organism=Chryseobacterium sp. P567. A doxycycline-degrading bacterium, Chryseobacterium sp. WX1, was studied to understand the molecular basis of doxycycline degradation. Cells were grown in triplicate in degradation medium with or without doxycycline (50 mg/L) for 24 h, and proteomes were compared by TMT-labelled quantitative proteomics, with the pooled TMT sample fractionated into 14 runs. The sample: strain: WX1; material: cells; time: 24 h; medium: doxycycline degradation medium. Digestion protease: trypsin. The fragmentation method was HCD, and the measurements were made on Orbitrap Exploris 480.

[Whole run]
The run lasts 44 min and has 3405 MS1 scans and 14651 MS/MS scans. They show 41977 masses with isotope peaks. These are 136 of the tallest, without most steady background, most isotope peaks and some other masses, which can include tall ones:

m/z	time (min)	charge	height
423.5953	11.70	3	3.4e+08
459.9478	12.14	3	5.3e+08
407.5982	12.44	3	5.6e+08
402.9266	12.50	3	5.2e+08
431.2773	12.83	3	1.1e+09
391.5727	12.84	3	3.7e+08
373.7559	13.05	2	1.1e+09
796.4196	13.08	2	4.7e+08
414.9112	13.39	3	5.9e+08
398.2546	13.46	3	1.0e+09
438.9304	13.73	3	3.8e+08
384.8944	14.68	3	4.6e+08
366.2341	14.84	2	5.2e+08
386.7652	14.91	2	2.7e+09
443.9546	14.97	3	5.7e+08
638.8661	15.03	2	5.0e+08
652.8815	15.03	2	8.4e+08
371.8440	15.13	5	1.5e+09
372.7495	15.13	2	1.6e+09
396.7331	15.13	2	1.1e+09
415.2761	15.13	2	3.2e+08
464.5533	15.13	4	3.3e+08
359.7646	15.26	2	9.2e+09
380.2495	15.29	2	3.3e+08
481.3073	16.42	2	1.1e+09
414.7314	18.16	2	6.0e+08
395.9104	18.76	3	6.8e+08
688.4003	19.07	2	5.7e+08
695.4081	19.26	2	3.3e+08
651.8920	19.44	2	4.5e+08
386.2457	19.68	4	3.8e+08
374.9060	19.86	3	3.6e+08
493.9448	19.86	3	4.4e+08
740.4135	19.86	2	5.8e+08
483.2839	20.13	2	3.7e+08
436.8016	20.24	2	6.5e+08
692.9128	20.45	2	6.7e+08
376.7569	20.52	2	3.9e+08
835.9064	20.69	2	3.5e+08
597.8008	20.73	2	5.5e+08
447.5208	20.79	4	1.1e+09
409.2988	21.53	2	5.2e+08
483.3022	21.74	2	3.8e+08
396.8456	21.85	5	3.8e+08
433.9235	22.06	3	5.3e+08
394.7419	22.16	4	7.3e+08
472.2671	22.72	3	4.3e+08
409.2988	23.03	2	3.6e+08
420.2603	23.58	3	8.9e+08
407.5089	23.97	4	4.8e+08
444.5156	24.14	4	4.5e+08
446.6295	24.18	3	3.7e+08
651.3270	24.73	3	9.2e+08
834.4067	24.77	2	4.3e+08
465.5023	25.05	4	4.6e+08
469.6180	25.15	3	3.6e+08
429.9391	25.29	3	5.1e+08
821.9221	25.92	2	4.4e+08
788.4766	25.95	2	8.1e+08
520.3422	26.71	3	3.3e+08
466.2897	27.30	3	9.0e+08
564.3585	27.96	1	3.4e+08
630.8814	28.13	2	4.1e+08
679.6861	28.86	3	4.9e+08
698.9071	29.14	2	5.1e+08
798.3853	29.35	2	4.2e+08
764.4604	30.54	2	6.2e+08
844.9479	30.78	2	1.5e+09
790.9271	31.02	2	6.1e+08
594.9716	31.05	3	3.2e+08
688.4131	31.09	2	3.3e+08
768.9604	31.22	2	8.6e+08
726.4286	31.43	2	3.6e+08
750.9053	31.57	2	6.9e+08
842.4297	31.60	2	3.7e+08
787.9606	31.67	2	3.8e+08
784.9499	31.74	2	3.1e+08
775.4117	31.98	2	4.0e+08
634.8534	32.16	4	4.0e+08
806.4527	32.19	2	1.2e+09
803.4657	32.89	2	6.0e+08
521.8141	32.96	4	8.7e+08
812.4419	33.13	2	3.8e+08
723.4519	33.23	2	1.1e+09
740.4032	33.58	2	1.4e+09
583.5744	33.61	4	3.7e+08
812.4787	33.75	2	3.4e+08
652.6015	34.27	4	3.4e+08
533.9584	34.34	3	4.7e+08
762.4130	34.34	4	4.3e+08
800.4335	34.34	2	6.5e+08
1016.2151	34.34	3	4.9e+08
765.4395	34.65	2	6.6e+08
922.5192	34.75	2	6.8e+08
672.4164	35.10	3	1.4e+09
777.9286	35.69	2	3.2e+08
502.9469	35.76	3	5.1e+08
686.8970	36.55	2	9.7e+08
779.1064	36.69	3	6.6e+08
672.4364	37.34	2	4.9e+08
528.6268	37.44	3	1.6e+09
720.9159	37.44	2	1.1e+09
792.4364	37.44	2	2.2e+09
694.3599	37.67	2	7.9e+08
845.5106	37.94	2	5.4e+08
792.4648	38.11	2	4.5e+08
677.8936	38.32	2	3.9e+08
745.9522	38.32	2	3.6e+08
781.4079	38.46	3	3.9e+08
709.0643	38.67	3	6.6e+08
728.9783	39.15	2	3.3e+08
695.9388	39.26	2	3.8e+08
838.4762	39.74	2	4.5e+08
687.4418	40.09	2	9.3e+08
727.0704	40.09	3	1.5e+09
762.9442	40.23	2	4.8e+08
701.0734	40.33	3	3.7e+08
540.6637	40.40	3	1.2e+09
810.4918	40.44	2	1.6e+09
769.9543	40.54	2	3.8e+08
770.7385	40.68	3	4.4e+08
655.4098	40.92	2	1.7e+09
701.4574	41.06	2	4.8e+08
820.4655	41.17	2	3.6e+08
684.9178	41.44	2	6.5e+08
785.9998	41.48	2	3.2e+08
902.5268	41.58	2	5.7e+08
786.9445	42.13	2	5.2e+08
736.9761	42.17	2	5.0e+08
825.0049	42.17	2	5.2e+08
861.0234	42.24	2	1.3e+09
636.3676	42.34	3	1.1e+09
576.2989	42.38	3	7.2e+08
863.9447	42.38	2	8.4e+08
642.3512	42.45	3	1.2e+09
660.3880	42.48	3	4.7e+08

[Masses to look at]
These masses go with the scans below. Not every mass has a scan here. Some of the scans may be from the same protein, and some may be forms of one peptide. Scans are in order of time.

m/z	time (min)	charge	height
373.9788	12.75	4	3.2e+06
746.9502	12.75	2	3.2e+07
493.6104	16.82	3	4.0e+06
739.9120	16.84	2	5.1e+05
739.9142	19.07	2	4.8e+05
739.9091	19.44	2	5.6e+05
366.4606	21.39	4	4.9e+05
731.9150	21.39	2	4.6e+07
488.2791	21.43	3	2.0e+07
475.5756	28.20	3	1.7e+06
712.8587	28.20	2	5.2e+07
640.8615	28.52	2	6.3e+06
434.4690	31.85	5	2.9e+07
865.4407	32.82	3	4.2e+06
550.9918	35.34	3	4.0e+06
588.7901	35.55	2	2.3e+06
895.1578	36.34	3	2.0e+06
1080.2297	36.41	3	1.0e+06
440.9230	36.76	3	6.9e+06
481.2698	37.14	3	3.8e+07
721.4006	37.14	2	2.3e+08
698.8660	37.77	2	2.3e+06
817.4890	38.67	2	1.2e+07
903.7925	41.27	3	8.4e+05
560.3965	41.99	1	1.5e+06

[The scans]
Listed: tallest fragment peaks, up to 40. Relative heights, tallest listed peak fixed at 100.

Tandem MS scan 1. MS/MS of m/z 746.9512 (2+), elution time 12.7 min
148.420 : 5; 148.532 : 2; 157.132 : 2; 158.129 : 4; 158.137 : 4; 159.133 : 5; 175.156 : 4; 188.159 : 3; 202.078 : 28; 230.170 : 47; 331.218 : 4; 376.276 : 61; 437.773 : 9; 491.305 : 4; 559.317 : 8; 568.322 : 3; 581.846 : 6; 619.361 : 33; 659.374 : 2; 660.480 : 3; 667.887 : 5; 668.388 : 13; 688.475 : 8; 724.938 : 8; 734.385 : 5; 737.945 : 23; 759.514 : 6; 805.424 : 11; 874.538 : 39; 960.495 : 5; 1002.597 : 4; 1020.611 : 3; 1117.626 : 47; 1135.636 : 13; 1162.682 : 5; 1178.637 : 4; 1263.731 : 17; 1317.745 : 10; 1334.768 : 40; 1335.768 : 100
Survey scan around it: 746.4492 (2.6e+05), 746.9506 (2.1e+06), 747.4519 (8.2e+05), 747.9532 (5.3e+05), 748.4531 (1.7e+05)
Top hit: [TMT6plex]-TK[TMT6plex]ADQDK[TMT6plex]
Match probability: 99%
From: Elongation factor G (fusA, A0A411DNN3, Chryseobacterium indologenes)
Assigned peaks:
376.276	y1
491.305	y2
619.361	y3
734.385	y4
805.424	y5
1162.682	y6
581.846	y6^2
331.218	b1
688.475	b2
759.514	b3
874.538	b4
437.773	b4^2
1002.597	b5
1117.626	b6
559.317	b6^2
660.480	a2
737.945	precursor-H2O^2
230.170	tag ion

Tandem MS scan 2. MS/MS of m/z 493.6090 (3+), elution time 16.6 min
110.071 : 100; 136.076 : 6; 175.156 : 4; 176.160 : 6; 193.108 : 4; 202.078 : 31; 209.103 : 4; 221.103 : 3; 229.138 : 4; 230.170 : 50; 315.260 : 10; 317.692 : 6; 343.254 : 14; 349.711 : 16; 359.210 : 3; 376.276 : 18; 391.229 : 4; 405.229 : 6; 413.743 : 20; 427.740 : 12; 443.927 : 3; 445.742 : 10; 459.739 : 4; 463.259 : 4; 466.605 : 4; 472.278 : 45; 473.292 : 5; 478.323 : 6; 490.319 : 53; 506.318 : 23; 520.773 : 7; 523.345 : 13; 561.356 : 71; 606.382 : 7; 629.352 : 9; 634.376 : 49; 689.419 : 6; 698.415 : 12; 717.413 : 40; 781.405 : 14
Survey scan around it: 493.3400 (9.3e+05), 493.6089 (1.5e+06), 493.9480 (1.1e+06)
Top hit: [TMT6plex]-IYQM[Oxidation]HANK[TMT6plex]
Match probability: 99%
From: Elongation factor G (fusA, A0A411DNN3, Chryseobacterium indologenes)
Assigned peaks:
376.276	y1
490.319	y2
561.356	y3
698.415	y4
349.711	y4^2
343.254	b1
506.318	b2
634.376	b3
781.405	b4
459.739	b5^2
473.292	y2-NH3
717.413	b4-CH4SO
315.260	a1
478.323	a2
606.382	a3
472.278	precursor-CH4SO^3
209.103	int(HA)
110.071	H immonium
136.076	Y immonium
230.170	tag ion

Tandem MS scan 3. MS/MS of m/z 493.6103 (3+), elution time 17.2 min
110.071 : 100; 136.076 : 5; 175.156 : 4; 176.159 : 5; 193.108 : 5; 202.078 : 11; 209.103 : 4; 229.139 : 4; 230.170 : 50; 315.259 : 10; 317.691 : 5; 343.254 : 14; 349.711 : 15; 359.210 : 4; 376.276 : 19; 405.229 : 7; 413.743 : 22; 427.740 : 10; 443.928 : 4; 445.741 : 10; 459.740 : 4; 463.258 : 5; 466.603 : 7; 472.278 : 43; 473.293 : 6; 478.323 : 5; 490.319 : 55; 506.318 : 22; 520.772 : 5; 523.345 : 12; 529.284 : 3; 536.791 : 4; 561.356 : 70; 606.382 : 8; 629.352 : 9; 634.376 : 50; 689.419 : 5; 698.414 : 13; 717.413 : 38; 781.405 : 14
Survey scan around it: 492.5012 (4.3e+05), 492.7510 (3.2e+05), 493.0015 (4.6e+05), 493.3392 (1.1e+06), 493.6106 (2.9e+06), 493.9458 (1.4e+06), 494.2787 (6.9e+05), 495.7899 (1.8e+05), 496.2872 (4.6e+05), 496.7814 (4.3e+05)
Same precursor as scan 2. Recurring here: scan 2's b3, b4, b5^2, y1, y2, y3, y4 and y4^2.
Top hit: [TMT6plex]-IYQM[Oxidation]HANK[TMT6plex]
Match probability: 99%
From: Elongation factor G (fusA, A0A411DNN3, Chryseobacterium indologenes)
Assigned peaks:
376.276	y1
490.319	y2
561.356	y3
698.414	y4
349.711	y4^2
343.254	b1
506.318	b2
634.376	b3
781.405	b4
459.740	b5^2
473.293	y2-NH3
717.413	b4-CH4SO
315.259	a1
478.323	a2
606.382	a3
472.278	precursor-CH4SO^3
209.103	int(HA)
110.071	H immonium
136.076	Y immonium
230.170	tag ion

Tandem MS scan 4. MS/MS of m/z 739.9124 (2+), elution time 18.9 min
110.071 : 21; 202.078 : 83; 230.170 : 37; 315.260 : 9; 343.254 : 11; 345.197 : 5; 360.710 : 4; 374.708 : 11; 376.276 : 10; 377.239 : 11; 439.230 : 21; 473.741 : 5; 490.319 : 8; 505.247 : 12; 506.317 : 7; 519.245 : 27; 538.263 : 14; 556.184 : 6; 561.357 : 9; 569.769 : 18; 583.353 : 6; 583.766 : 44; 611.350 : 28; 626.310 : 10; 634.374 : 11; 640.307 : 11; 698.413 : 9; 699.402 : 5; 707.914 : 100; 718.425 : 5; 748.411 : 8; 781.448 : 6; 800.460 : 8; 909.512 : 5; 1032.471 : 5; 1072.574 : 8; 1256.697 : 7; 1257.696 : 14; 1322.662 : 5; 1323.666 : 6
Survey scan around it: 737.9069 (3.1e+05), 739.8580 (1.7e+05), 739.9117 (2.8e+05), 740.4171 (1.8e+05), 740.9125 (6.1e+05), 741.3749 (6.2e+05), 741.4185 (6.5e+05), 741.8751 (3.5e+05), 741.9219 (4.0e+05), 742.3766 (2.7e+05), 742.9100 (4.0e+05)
The same neutral mass as scan 3, in a different charge state, but 2 min later. Shared peaks include that scan's b1, b2, b3, y1, y2, y3 and y4.
Top hit: [TMT6plex]-IYQM[Oxidation]HANK[TMT6plex]
Match probability: 99%
From: Elongation factor G (fusA, A0A411DNN3, Chryseobacterium indologenes)
Assigned peaks:
376.276	y1
490.319	y2
561.357	y3
698.413	y4
343.254	b1
506.317	b2
634.374	b3
781.448	y5-CH4SO
909.512	y6-CH4SO
1072.574	y7-CH4SO
315.260	a1
707.914	precursor-CH4SO^2
110.071	H immonium
230.170	tag ion

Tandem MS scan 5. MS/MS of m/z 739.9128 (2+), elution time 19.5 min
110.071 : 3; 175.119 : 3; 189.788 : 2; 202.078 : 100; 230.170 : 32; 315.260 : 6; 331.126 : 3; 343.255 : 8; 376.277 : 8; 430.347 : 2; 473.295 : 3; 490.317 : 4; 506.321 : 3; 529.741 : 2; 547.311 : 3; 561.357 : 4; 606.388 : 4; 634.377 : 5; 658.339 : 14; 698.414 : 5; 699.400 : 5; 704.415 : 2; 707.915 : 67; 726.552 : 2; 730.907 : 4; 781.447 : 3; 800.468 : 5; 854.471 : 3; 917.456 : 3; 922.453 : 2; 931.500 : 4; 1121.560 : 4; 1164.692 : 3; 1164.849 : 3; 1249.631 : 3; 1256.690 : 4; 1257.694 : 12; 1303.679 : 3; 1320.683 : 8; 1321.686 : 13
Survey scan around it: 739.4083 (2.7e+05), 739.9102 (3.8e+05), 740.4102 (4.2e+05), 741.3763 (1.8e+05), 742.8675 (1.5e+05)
The same precursor as scan 4. Recurring here: that scan's b1, b2, b3, y1, y2, y3 and y4.
Top hit: [TMT6plex]-IYQM[Oxidation]HANK[TMT6plex]
Match probability: 99%
From: Elongation factor G (fusA, A0A411DNN3, Chryseobacterium indologenes)
Assigned peaks:
376.277	y1
490.317	y2
561.357	y3
698.414	y4
343.255	b1
506.321	b2
634.377	b3
473.295	y2-NH3
854.471	b5-CH4SO
315.260	a1
606.388	a3
707.915	precursor-CH4SO^2
730.907	precursor-H2O^2
110.071	H immonium
230.170	tag ion

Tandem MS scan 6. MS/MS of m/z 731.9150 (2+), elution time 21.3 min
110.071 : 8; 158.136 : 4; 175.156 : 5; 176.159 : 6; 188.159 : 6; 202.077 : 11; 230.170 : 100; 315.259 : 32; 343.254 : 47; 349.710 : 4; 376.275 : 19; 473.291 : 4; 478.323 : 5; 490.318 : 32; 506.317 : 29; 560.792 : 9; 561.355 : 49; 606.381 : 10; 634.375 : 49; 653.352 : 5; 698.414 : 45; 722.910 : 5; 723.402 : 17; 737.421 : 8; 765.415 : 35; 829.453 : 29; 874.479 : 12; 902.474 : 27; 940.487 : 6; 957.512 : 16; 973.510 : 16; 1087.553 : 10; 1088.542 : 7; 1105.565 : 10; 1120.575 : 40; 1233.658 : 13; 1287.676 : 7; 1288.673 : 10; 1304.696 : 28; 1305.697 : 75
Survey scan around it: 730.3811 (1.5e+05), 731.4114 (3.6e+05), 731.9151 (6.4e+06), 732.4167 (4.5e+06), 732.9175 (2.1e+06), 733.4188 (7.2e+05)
Against scan 2, the neutral mass is about 15.99 Da lighter. Shared peaks include scan 2's b1, b2, b3, y1, y2, y3, y4 and y4^2. Shifted by that mass: scan 2's b4 to 765.415.
Top hit: [TMT6plex]-IYQMHANK[TMT6plex]
Match probability: 99%
From: Elongation factor G (fusA, A0A411DNN3, Chryseobacterium indologenes)
Assigned peaks:
376.275	y1
490.318	y2
561.355	y3
698.414	y4
349.710	y4^2
829.453	y5
957.512	y6
1120.575	y7
560.792	y7^2
343.254	b1
506.317	b2
634.375	b3
765.415	b4
902.474	b5
973.510	b6
1087.553	b7
473.291	y2-NH3
940.487	y6-NH3
315.259	a1
478.323	a2
606.381	a3
737.421	a4
874.479	a5
722.910	precursor-H2O^2
723.402	precursor-NH3^2
110.071	H immonium
230.170	tag ion

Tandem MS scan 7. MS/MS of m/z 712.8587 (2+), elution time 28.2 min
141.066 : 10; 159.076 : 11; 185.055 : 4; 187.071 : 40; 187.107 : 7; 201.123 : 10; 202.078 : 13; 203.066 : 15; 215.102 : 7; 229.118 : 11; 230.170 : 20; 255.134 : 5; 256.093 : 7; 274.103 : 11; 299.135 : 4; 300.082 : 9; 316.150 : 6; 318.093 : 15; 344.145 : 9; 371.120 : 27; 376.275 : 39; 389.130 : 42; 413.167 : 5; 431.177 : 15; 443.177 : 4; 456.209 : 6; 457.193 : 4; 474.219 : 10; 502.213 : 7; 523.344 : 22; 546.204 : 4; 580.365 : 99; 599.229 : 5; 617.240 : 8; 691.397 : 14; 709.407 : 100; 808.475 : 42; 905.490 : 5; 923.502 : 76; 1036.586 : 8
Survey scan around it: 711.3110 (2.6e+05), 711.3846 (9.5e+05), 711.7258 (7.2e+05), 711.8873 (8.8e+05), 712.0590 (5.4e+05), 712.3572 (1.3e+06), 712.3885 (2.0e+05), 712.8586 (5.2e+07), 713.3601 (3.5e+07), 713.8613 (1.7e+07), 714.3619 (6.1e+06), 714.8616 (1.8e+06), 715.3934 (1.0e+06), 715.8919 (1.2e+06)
Top hit: ADSDIDVEGFK[TMT6plex]
Match probability: 99%
From: Hemin-degrading factor (EU348_08910, A0A411DLP5, Chryseobacterium indologenes)
Assigned peaks:
376.275	y1
523.344	y2
580.365	y3
709.407	y4
808.475	y5
923.502	y6
1036.586	y7
187.071	b2
274.103	b3
389.130	b4
502.213	b5
617.240	b6
691.397	y4-H2O
905.490	y6-H2O
256.093	b3-H2O
371.120	b4-H2O
599.229	b6-H2O
159.076	a2
474.219	a5
185.055	int(DS-H2O)
187.107	int(DV-CO)
201.123	int(DI-CO)
203.066	int(DS)
215.102	int(DV)
229.118	int(DI)
300.082	int(DSD-H2O)
316.150	int(SDI)
318.093	int(DSD)
344.145	int(DID)
431.177	int(DSDI)
230.170	tag ion

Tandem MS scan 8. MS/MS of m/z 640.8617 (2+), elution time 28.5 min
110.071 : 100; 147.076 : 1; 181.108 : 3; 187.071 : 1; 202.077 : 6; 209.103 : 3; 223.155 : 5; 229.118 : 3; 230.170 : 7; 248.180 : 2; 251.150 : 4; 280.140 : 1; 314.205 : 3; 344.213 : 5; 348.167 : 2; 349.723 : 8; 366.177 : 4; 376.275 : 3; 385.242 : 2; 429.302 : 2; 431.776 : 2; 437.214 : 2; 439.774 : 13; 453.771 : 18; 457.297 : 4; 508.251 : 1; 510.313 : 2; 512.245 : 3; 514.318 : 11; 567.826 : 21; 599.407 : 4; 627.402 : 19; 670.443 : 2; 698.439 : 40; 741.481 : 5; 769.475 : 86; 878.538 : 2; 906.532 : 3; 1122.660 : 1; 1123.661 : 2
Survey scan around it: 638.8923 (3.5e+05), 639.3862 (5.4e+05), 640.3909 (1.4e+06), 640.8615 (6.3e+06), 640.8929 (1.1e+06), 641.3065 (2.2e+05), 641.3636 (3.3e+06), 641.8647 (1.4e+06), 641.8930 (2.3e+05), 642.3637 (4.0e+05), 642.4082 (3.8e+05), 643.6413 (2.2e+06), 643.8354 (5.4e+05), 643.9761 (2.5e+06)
Top hit: [TMT6plex]-NIGIAAHIDAG
Match probability: 99%
From: Elongation factor G (fusA, A0A411DNN3, Chryseobacterium indologenes)
Assigned peaks:
147.076	y2
512.245	y5
344.213	b1
457.297	b2
514.318	b3
627.402	b4
698.439	b5
769.475	b6
906.532	b7
453.771	b7^2
510.313	b8^2
567.826	b9^2
429.302	a2
599.407	a4
670.443	a5
741.481	a6
878.538	a7
181.108	int(AH-CO)
187.071	int(DA)
209.103	int(AH)
223.155	int(HI-CO)
229.118	int(ID)
251.150	int(HI)
280.140	int(AAH)
366.177	int(HID)
437.214	int(AHID)
110.071	H immonium
230.170	tag ion

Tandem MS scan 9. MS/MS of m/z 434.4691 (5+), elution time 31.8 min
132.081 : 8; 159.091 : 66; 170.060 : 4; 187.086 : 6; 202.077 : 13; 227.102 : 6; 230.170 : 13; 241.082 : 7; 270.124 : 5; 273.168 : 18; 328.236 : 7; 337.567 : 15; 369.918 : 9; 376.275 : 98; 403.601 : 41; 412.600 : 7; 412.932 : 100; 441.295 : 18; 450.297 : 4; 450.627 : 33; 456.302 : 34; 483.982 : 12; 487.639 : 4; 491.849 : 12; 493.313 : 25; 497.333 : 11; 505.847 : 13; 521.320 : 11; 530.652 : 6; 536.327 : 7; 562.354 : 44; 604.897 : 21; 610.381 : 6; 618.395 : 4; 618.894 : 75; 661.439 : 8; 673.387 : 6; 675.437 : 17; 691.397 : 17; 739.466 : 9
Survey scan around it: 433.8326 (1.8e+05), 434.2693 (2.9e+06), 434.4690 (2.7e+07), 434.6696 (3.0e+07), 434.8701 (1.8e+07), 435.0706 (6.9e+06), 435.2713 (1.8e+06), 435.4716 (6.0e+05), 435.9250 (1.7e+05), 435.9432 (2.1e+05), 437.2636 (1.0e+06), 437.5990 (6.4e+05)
Top hit: [TMT6plex]-RK[TMT6plex]PGIPELQEWK[TMT6plex]
Match probability: 99%
From: Hemin-degrading factor (EU348_08910, A0A411DLP5, Chryseobacterium indologenes)
Assigned peaks:
376.275	y1
562.354	y2
691.397	y3
505.847	b5^2
337.567	b5^3
369.918	b6^3
618.894	b7^2
412.932	b7^3
675.437	b8^2
450.627	b8^3
739.466	b9^2
493.313	b9^3
536.327	b10^3
273.168	y2-NH3^2
673.387	y3-H2O
497.333	b5-NH3^2
610.381	b7-NH3^2
227.102	int(PE)
159.091	W immonium
230.170	tag ion

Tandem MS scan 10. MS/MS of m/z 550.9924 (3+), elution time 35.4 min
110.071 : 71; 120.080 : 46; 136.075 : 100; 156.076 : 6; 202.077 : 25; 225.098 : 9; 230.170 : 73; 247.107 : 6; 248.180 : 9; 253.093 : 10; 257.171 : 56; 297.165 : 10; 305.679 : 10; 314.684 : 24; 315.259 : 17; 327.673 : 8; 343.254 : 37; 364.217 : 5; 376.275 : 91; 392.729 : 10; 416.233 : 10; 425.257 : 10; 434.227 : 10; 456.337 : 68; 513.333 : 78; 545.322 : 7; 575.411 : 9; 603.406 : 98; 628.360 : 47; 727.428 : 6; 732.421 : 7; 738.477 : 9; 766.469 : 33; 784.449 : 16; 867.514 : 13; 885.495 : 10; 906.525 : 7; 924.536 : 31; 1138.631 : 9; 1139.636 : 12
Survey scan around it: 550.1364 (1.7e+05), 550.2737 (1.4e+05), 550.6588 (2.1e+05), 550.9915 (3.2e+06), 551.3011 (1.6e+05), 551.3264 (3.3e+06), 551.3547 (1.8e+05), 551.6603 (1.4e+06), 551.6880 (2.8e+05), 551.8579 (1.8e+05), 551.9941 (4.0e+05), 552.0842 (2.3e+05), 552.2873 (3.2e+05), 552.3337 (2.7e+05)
Top hit: [TMT6plex]-ILFYTGVN[Deamidated]HK[TMT6plex]
Match probability: 99%
From: Elongation factor G (fusA, A0A411DNN3, Chryseobacterium indologenes)
Assigned peaks:
376.275	y1
513.333	y2
257.171	y2^2
628.360	y3
314.684	y3^2
727.428	y4
364.217	y4^2
784.449	y5
392.729	y5^2
885.495	y6
343.254	b1
456.337	b2
603.406	b3
766.469	b4
867.514	b5
924.536	b6
1138.631	b8
906.525	b6-H2O
315.259	a1
575.411	a3
738.477	a4
225.098	int(N[Deamidated]H-CO)
253.093	int(N[Deamidated]H)
110.071	H immonium
120.080	F immonium
136.075	Y immonium
230.170	tag ion
1139.636	b8 M+1

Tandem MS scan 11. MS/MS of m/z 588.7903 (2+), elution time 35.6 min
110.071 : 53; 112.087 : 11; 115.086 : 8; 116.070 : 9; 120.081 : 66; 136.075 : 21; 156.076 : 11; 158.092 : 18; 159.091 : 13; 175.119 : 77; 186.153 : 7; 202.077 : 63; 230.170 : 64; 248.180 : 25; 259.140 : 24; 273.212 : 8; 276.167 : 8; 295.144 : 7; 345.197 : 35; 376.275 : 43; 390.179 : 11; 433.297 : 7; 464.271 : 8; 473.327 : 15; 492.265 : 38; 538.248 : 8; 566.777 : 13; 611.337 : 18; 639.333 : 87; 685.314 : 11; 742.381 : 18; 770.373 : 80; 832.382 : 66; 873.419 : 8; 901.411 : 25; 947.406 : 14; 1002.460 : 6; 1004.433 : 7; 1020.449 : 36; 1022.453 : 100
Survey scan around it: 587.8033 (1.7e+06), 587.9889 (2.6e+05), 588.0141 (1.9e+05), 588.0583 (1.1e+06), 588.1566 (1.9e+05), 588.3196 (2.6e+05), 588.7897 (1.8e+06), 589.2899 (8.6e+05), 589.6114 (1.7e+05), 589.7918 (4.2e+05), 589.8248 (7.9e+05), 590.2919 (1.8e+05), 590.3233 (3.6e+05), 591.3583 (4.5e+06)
Top hit: [TMT6plex]-DFFMMTR
Match probability: 99%
From: Hemin-degrading factor (EU348_08910, A0A411DLP5, Chryseobacterium indologenes)
Assigned peaks:
175.119	y1
276.167	y2
538.248	y4
685.314	y5
832.382	y6
345.197	b1
492.265	b2
639.333	b3
770.373	b4
901.411	b5
1002.460	b6
158.092	y1-NH3
259.140	y2-NH3
390.179	y3-NH3
464.271	a2
611.337	a3
742.381	a4
873.419	a5
295.144	int(FF)
112.087	R-NH3 immonium
120.081	F immonium
230.170	tag ion

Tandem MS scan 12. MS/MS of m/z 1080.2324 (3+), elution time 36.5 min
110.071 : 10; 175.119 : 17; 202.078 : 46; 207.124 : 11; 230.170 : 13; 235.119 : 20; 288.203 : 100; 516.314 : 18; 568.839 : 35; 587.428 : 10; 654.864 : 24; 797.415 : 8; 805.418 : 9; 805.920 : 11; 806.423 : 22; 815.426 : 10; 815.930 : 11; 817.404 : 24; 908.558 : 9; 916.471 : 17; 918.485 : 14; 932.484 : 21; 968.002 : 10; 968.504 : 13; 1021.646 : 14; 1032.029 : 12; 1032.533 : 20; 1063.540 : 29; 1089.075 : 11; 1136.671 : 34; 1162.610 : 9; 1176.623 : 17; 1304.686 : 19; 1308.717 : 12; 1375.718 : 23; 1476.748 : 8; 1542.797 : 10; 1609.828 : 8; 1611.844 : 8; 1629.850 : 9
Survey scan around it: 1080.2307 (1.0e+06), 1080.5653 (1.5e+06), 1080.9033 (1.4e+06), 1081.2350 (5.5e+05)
Top hit: [TMT6plex]-K[TMT6plex]GTYLN[Deamidated]GDFSSPHAQLFVGEDIDLR
Match probability: 99%
From: Hemin-degrading factor (EU348_08910, A0A411DLP5, Chryseobacterium indologenes)
Assigned peaks:
175.119	y1
288.203	y2
516.314	y4
817.404	y7
916.471	y8
1063.540	y9
1176.623	y10
1304.686	y11
1375.718	y12
1609.828	y14
805.418	y14^2
587.428	b1
908.558	b4
1021.646	b5
1136.671	b6
568.839	b6^2
1308.717	b8
654.864	b8^2
1629.850	b11
815.426	b11^2
932.484	b13^2
968.002	b14^2
1032.029	b15^2
1611.844	b11-H2O
806.423	b11-H2O^2
207.124	int(PH-CO)
235.119	int(PH)
110.071	H immonium
230.170	tag ion
805.920	y14^2 M+1
815.930	b11^2 M+1
968.504	b14^2 M+1
1032.533	b15^2 M+1

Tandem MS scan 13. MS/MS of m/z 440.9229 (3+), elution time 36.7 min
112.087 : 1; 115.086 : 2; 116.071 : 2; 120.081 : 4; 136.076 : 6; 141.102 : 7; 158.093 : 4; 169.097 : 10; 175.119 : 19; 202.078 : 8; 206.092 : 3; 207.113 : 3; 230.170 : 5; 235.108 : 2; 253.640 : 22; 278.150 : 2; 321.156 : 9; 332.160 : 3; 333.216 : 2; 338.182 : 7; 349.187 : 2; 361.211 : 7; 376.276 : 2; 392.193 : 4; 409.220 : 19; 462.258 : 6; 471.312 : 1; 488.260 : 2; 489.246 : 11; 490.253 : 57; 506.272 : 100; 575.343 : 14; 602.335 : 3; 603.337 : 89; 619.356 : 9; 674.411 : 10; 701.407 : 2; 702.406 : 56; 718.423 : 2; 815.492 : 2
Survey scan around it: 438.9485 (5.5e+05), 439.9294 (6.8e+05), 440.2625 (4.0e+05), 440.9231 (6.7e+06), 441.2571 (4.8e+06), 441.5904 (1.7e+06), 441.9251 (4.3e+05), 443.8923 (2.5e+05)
Top hit: [TMT6plex]-MELVIPAYR
Match probability: 99%
From: DinB family protein (EU348_09760, A0A411DM56, Chryseobacterium indologenes)
Assigned peaks:
175.119	y1
338.182	y2
409.220	y3
506.272	y4
253.640	y4^2
619.356	y5
718.423	y6
361.211	b1
490.253	b2
603.337	b3
702.406	b4
815.492	b5
158.093	y1-NH3
321.156	y2-NH3
392.193	y3-NH3
488.260	y4-H2O
489.246	y4-NH3
602.335	y5-NH3
333.216	a1
462.258	a2
575.343	a3
674.411	a4
141.102	int(PA-CO)
169.097	int(PA)
207.113	int(AY-CO)
235.108	int(AY)
332.160	int(PAY)
112.087	R-NH3 immonium
136.076	Y immonium
230.170	tag ion

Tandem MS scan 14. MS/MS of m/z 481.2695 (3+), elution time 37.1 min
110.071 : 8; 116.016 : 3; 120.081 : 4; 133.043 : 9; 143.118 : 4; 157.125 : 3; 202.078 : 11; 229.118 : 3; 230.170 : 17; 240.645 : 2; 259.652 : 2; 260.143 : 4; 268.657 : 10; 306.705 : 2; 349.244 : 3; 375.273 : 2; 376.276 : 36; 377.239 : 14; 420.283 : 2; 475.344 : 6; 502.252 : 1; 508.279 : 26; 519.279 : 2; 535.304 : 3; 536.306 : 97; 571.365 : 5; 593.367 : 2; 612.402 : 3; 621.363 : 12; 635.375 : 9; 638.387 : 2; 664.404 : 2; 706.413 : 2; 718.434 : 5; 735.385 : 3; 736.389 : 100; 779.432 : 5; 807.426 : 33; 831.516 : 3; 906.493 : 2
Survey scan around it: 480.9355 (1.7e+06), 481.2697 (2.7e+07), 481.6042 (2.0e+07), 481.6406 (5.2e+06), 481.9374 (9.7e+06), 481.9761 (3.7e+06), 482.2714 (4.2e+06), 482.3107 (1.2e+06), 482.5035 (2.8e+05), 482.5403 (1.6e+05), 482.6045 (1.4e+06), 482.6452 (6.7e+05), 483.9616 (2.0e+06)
Top hit: [TMT6plex]-FMLDAVC[Carbamidomethyl]K[TMT6plex]
Match probability: 99%
From: Elongation factor G (fusA, A0A411DNN3, Chryseobacterium indologenes)
Assigned peaks:
376.276	y1
536.306	y2
268.657	y2^2
635.375	y3
706.413	y4
377.239	b1
508.279	b2
621.363	b3
736.389	b4
807.426	b5
906.493	b6
519.279	y2-NH3
260.143	y2-NH3^2
349.244	a1
593.367	a3
779.432	a5
229.118	int(LD)
120.081	F immonium
133.043	C(cam) immonium
230.170	tag ion

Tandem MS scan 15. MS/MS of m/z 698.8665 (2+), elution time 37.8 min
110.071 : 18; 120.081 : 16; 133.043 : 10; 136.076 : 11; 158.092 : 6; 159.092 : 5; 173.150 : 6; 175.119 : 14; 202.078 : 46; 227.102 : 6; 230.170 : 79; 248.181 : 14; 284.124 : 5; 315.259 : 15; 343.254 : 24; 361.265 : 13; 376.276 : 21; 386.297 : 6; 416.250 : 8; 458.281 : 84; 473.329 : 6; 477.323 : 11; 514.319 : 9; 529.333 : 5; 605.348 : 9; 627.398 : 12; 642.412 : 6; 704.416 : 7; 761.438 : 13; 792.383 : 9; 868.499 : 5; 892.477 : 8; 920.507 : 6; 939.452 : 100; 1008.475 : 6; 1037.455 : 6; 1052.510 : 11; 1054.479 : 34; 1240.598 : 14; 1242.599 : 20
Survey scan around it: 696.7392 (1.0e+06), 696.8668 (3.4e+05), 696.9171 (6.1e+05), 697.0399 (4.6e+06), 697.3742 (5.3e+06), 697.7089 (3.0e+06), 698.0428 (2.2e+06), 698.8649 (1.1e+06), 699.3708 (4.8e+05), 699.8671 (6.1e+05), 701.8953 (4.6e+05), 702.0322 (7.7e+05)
Top hit: [TMT6plex]-LN[Deamidated]FVGMC[Carbamidomethyl]IGR
Match probability: 99%
From: DinB family protein (EU348_09760, A0A411DM56, Chryseobacterium indologenes)
Assigned peaks:
175.119	y1
792.383	y7
939.452	y8
1054.479	y9
343.254	b1
458.281	b2
605.348	b3
704.416	b4
761.438	b5
892.477	b6
1052.510	b7
158.092	y1-NH3
1037.455	y9-NH3
315.259	a1
120.081	F immonium
133.043	C(cam) immonium
230.170	tag ion

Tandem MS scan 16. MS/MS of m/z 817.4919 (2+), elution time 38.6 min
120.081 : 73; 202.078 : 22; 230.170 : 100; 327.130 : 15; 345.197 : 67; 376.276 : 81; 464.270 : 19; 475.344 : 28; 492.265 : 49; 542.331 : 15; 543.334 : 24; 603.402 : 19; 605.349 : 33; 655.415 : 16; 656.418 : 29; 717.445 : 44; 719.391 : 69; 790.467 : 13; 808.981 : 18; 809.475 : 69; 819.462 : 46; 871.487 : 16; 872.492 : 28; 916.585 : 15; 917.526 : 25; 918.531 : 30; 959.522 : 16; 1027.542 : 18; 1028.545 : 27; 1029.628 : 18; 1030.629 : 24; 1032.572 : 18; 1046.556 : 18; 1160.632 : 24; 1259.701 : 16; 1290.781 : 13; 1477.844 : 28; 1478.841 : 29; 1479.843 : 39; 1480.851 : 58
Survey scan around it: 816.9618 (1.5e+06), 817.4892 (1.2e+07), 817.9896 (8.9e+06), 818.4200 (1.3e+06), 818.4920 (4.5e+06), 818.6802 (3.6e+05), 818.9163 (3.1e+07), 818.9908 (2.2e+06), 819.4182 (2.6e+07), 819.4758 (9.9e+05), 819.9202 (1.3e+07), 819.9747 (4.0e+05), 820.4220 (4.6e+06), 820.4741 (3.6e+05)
Top hit: [TMT6plex]-DFLNVVNQVK[TMT6plex]
Match probability: 90%
From: Elongation factor G (fusA, A0A411DNN3, Chryseobacterium indologenes)
Assigned peaks:
376.276	y1
475.344	y2
603.402	y3
717.445	y4
1029.628	y7
345.197	b1
492.265	b2
605.349	b3
719.391	b4
917.526	b6
464.270	a2
808.981	precursor-NH3^2
120.081	F immonium
230.170	tag ion

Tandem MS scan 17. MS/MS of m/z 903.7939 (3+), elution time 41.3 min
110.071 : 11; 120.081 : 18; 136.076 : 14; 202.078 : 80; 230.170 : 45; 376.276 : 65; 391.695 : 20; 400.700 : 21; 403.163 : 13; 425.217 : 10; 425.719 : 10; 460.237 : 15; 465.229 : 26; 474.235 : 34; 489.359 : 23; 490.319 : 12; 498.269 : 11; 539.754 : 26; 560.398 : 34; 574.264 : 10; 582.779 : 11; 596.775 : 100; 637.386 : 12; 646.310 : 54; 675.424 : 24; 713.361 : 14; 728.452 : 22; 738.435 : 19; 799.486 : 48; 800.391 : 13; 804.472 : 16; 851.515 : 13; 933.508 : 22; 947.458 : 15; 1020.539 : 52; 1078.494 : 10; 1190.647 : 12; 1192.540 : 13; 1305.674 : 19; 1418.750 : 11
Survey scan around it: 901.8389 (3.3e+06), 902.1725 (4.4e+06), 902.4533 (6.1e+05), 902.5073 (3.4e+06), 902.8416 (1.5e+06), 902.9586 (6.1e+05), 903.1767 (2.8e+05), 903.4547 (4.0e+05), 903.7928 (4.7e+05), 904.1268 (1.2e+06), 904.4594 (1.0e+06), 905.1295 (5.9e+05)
Top hit: [TMT6plex]-M[Oxidation]HSQ[Deamidated]SFIN[Deamidated]VLDGISEEDALK[TMT6plex]
Match probability: 90%
From: DinB family protein (EU348_09760, A0A411DM56, Chryseobacterium indologenes)
Assigned peaks:
376.276	y1
489.359	y2
560.398	y3
675.424	y4
804.472	y5
933.508	y6
1020.539	y7
1190.647	y9
1305.674	y10
1418.750	y11
1192.540	b8
596.775	b8^2
646.310	b9^2
110.071	H immonium
120.081	F immonium
230.170	tag ion

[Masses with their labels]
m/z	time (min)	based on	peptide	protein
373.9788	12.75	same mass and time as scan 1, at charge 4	[TMT6plex]-TK[TMT6plex]ADQDK[TMT6plex]	fusA
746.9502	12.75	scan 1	[TMT6plex]-TK[TMT6plex]ADQDK[TMT6plex]	fusA
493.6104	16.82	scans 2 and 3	[TMT6plex]-IYQM[Oxidation]HANK[TMT6plex]	fusA
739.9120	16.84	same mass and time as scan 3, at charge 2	[TMT6plex]-IYQM[Oxidation]HANK[TMT6plex]	fusA
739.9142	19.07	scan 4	[TMT6plex]-IYQM[Oxidation]HANK[TMT6plex]	fusA
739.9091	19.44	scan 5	[TMT6plex]-IYQM[Oxidation]HANK[TMT6plex]	fusA
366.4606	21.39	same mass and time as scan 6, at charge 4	[TMT6plex]-IYQMHANK[TMT6plex]	fusA
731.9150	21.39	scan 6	[TMT6plex]-IYQMHANK[TMT6plex]	fusA
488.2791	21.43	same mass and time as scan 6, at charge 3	[TMT6plex]-IYQMHANK[TMT6plex]	fusA
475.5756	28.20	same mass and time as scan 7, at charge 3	ADSDIDVEGFK[TMT6plex]	Hemin-degrading factor (A0A411DLP5)
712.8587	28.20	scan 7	ADSDIDVEGFK[TMT6plex]	Hemin-degrading factor (A0A411DLP5)
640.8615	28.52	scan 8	[TMT6plex]-NIGIAAHIDAG	fusA
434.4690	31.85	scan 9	[TMT6plex]-RK[TMT6plex]PGIPELQEWK[TMT6plex]	Hemin-degrading factor (A0A411DLP5)
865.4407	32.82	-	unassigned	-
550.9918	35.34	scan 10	[TMT6plex]-ILFYTGVN[Deamidated]HK[TMT6plex]	fusA
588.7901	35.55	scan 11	[TMT6plex]-DFFMMTR	Hemin-degrading factor (A0A411DLP5)
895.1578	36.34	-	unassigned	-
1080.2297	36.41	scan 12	[TMT6plex]-K[TMT6plex]GTYLN[Deamidated]GDFSSPHAQLFVGEDIDLR	Hemin-degrading factor (A0A411DLP5)
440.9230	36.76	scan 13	[TMT6plex]-MELVIPAYR	DinB family protein (A0A411DM56)
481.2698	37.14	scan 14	[TMT6plex]-FMLDAVC[Carbamidomethyl]K[TMT6plex]	fusA
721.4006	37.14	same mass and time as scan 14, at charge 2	[TMT6plex]-FMLDAVC[Carbamidomethyl]K[TMT6plex]	fusA
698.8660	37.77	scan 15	[TMT6plex]-LN[Deamidated]FVGMC[Carbamidomethyl]IGR	DinB family protein (A0A411DM56)
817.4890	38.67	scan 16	[TMT6plex]-DFLNVVNQVK[TMT6plex]	fusA
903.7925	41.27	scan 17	[TMT6plex]-M[Oxidation]HSQ[Deamidated]SFIN[Deamidated]VLDGISEEDALK[TMT6plex]	DinB family protein (A0A411DM56)
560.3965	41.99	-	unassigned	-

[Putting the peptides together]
- Scans 1, 2, 3, 4, 5, 6, 8, 10, 14 and 16: 6 peptides of Elongation factor G (fusA, A0A411DNN3, Chryseobacterium indologenes). These scans cover residues 10-20, 28-37, 154-163, 282-289, 367-374 and 428-434 of its 705 residues.
- Scans 7, 9, 11 and 12: 4 peptides of Hemin-degrading factor (EU348_08910, A0A411DLP5, Chryseobacterium indologenes). These scans cover residues 81-105, 178-188, 199-205 and 323-334 of its 342 residues.
- Scans 13, 15 and 17: 3 peptides of DinB family protein (EU348_09760, A0A411DM56, Chryseobacterium indologenes). These scans cover residues 9-37 and 135-144 of its 174 residues.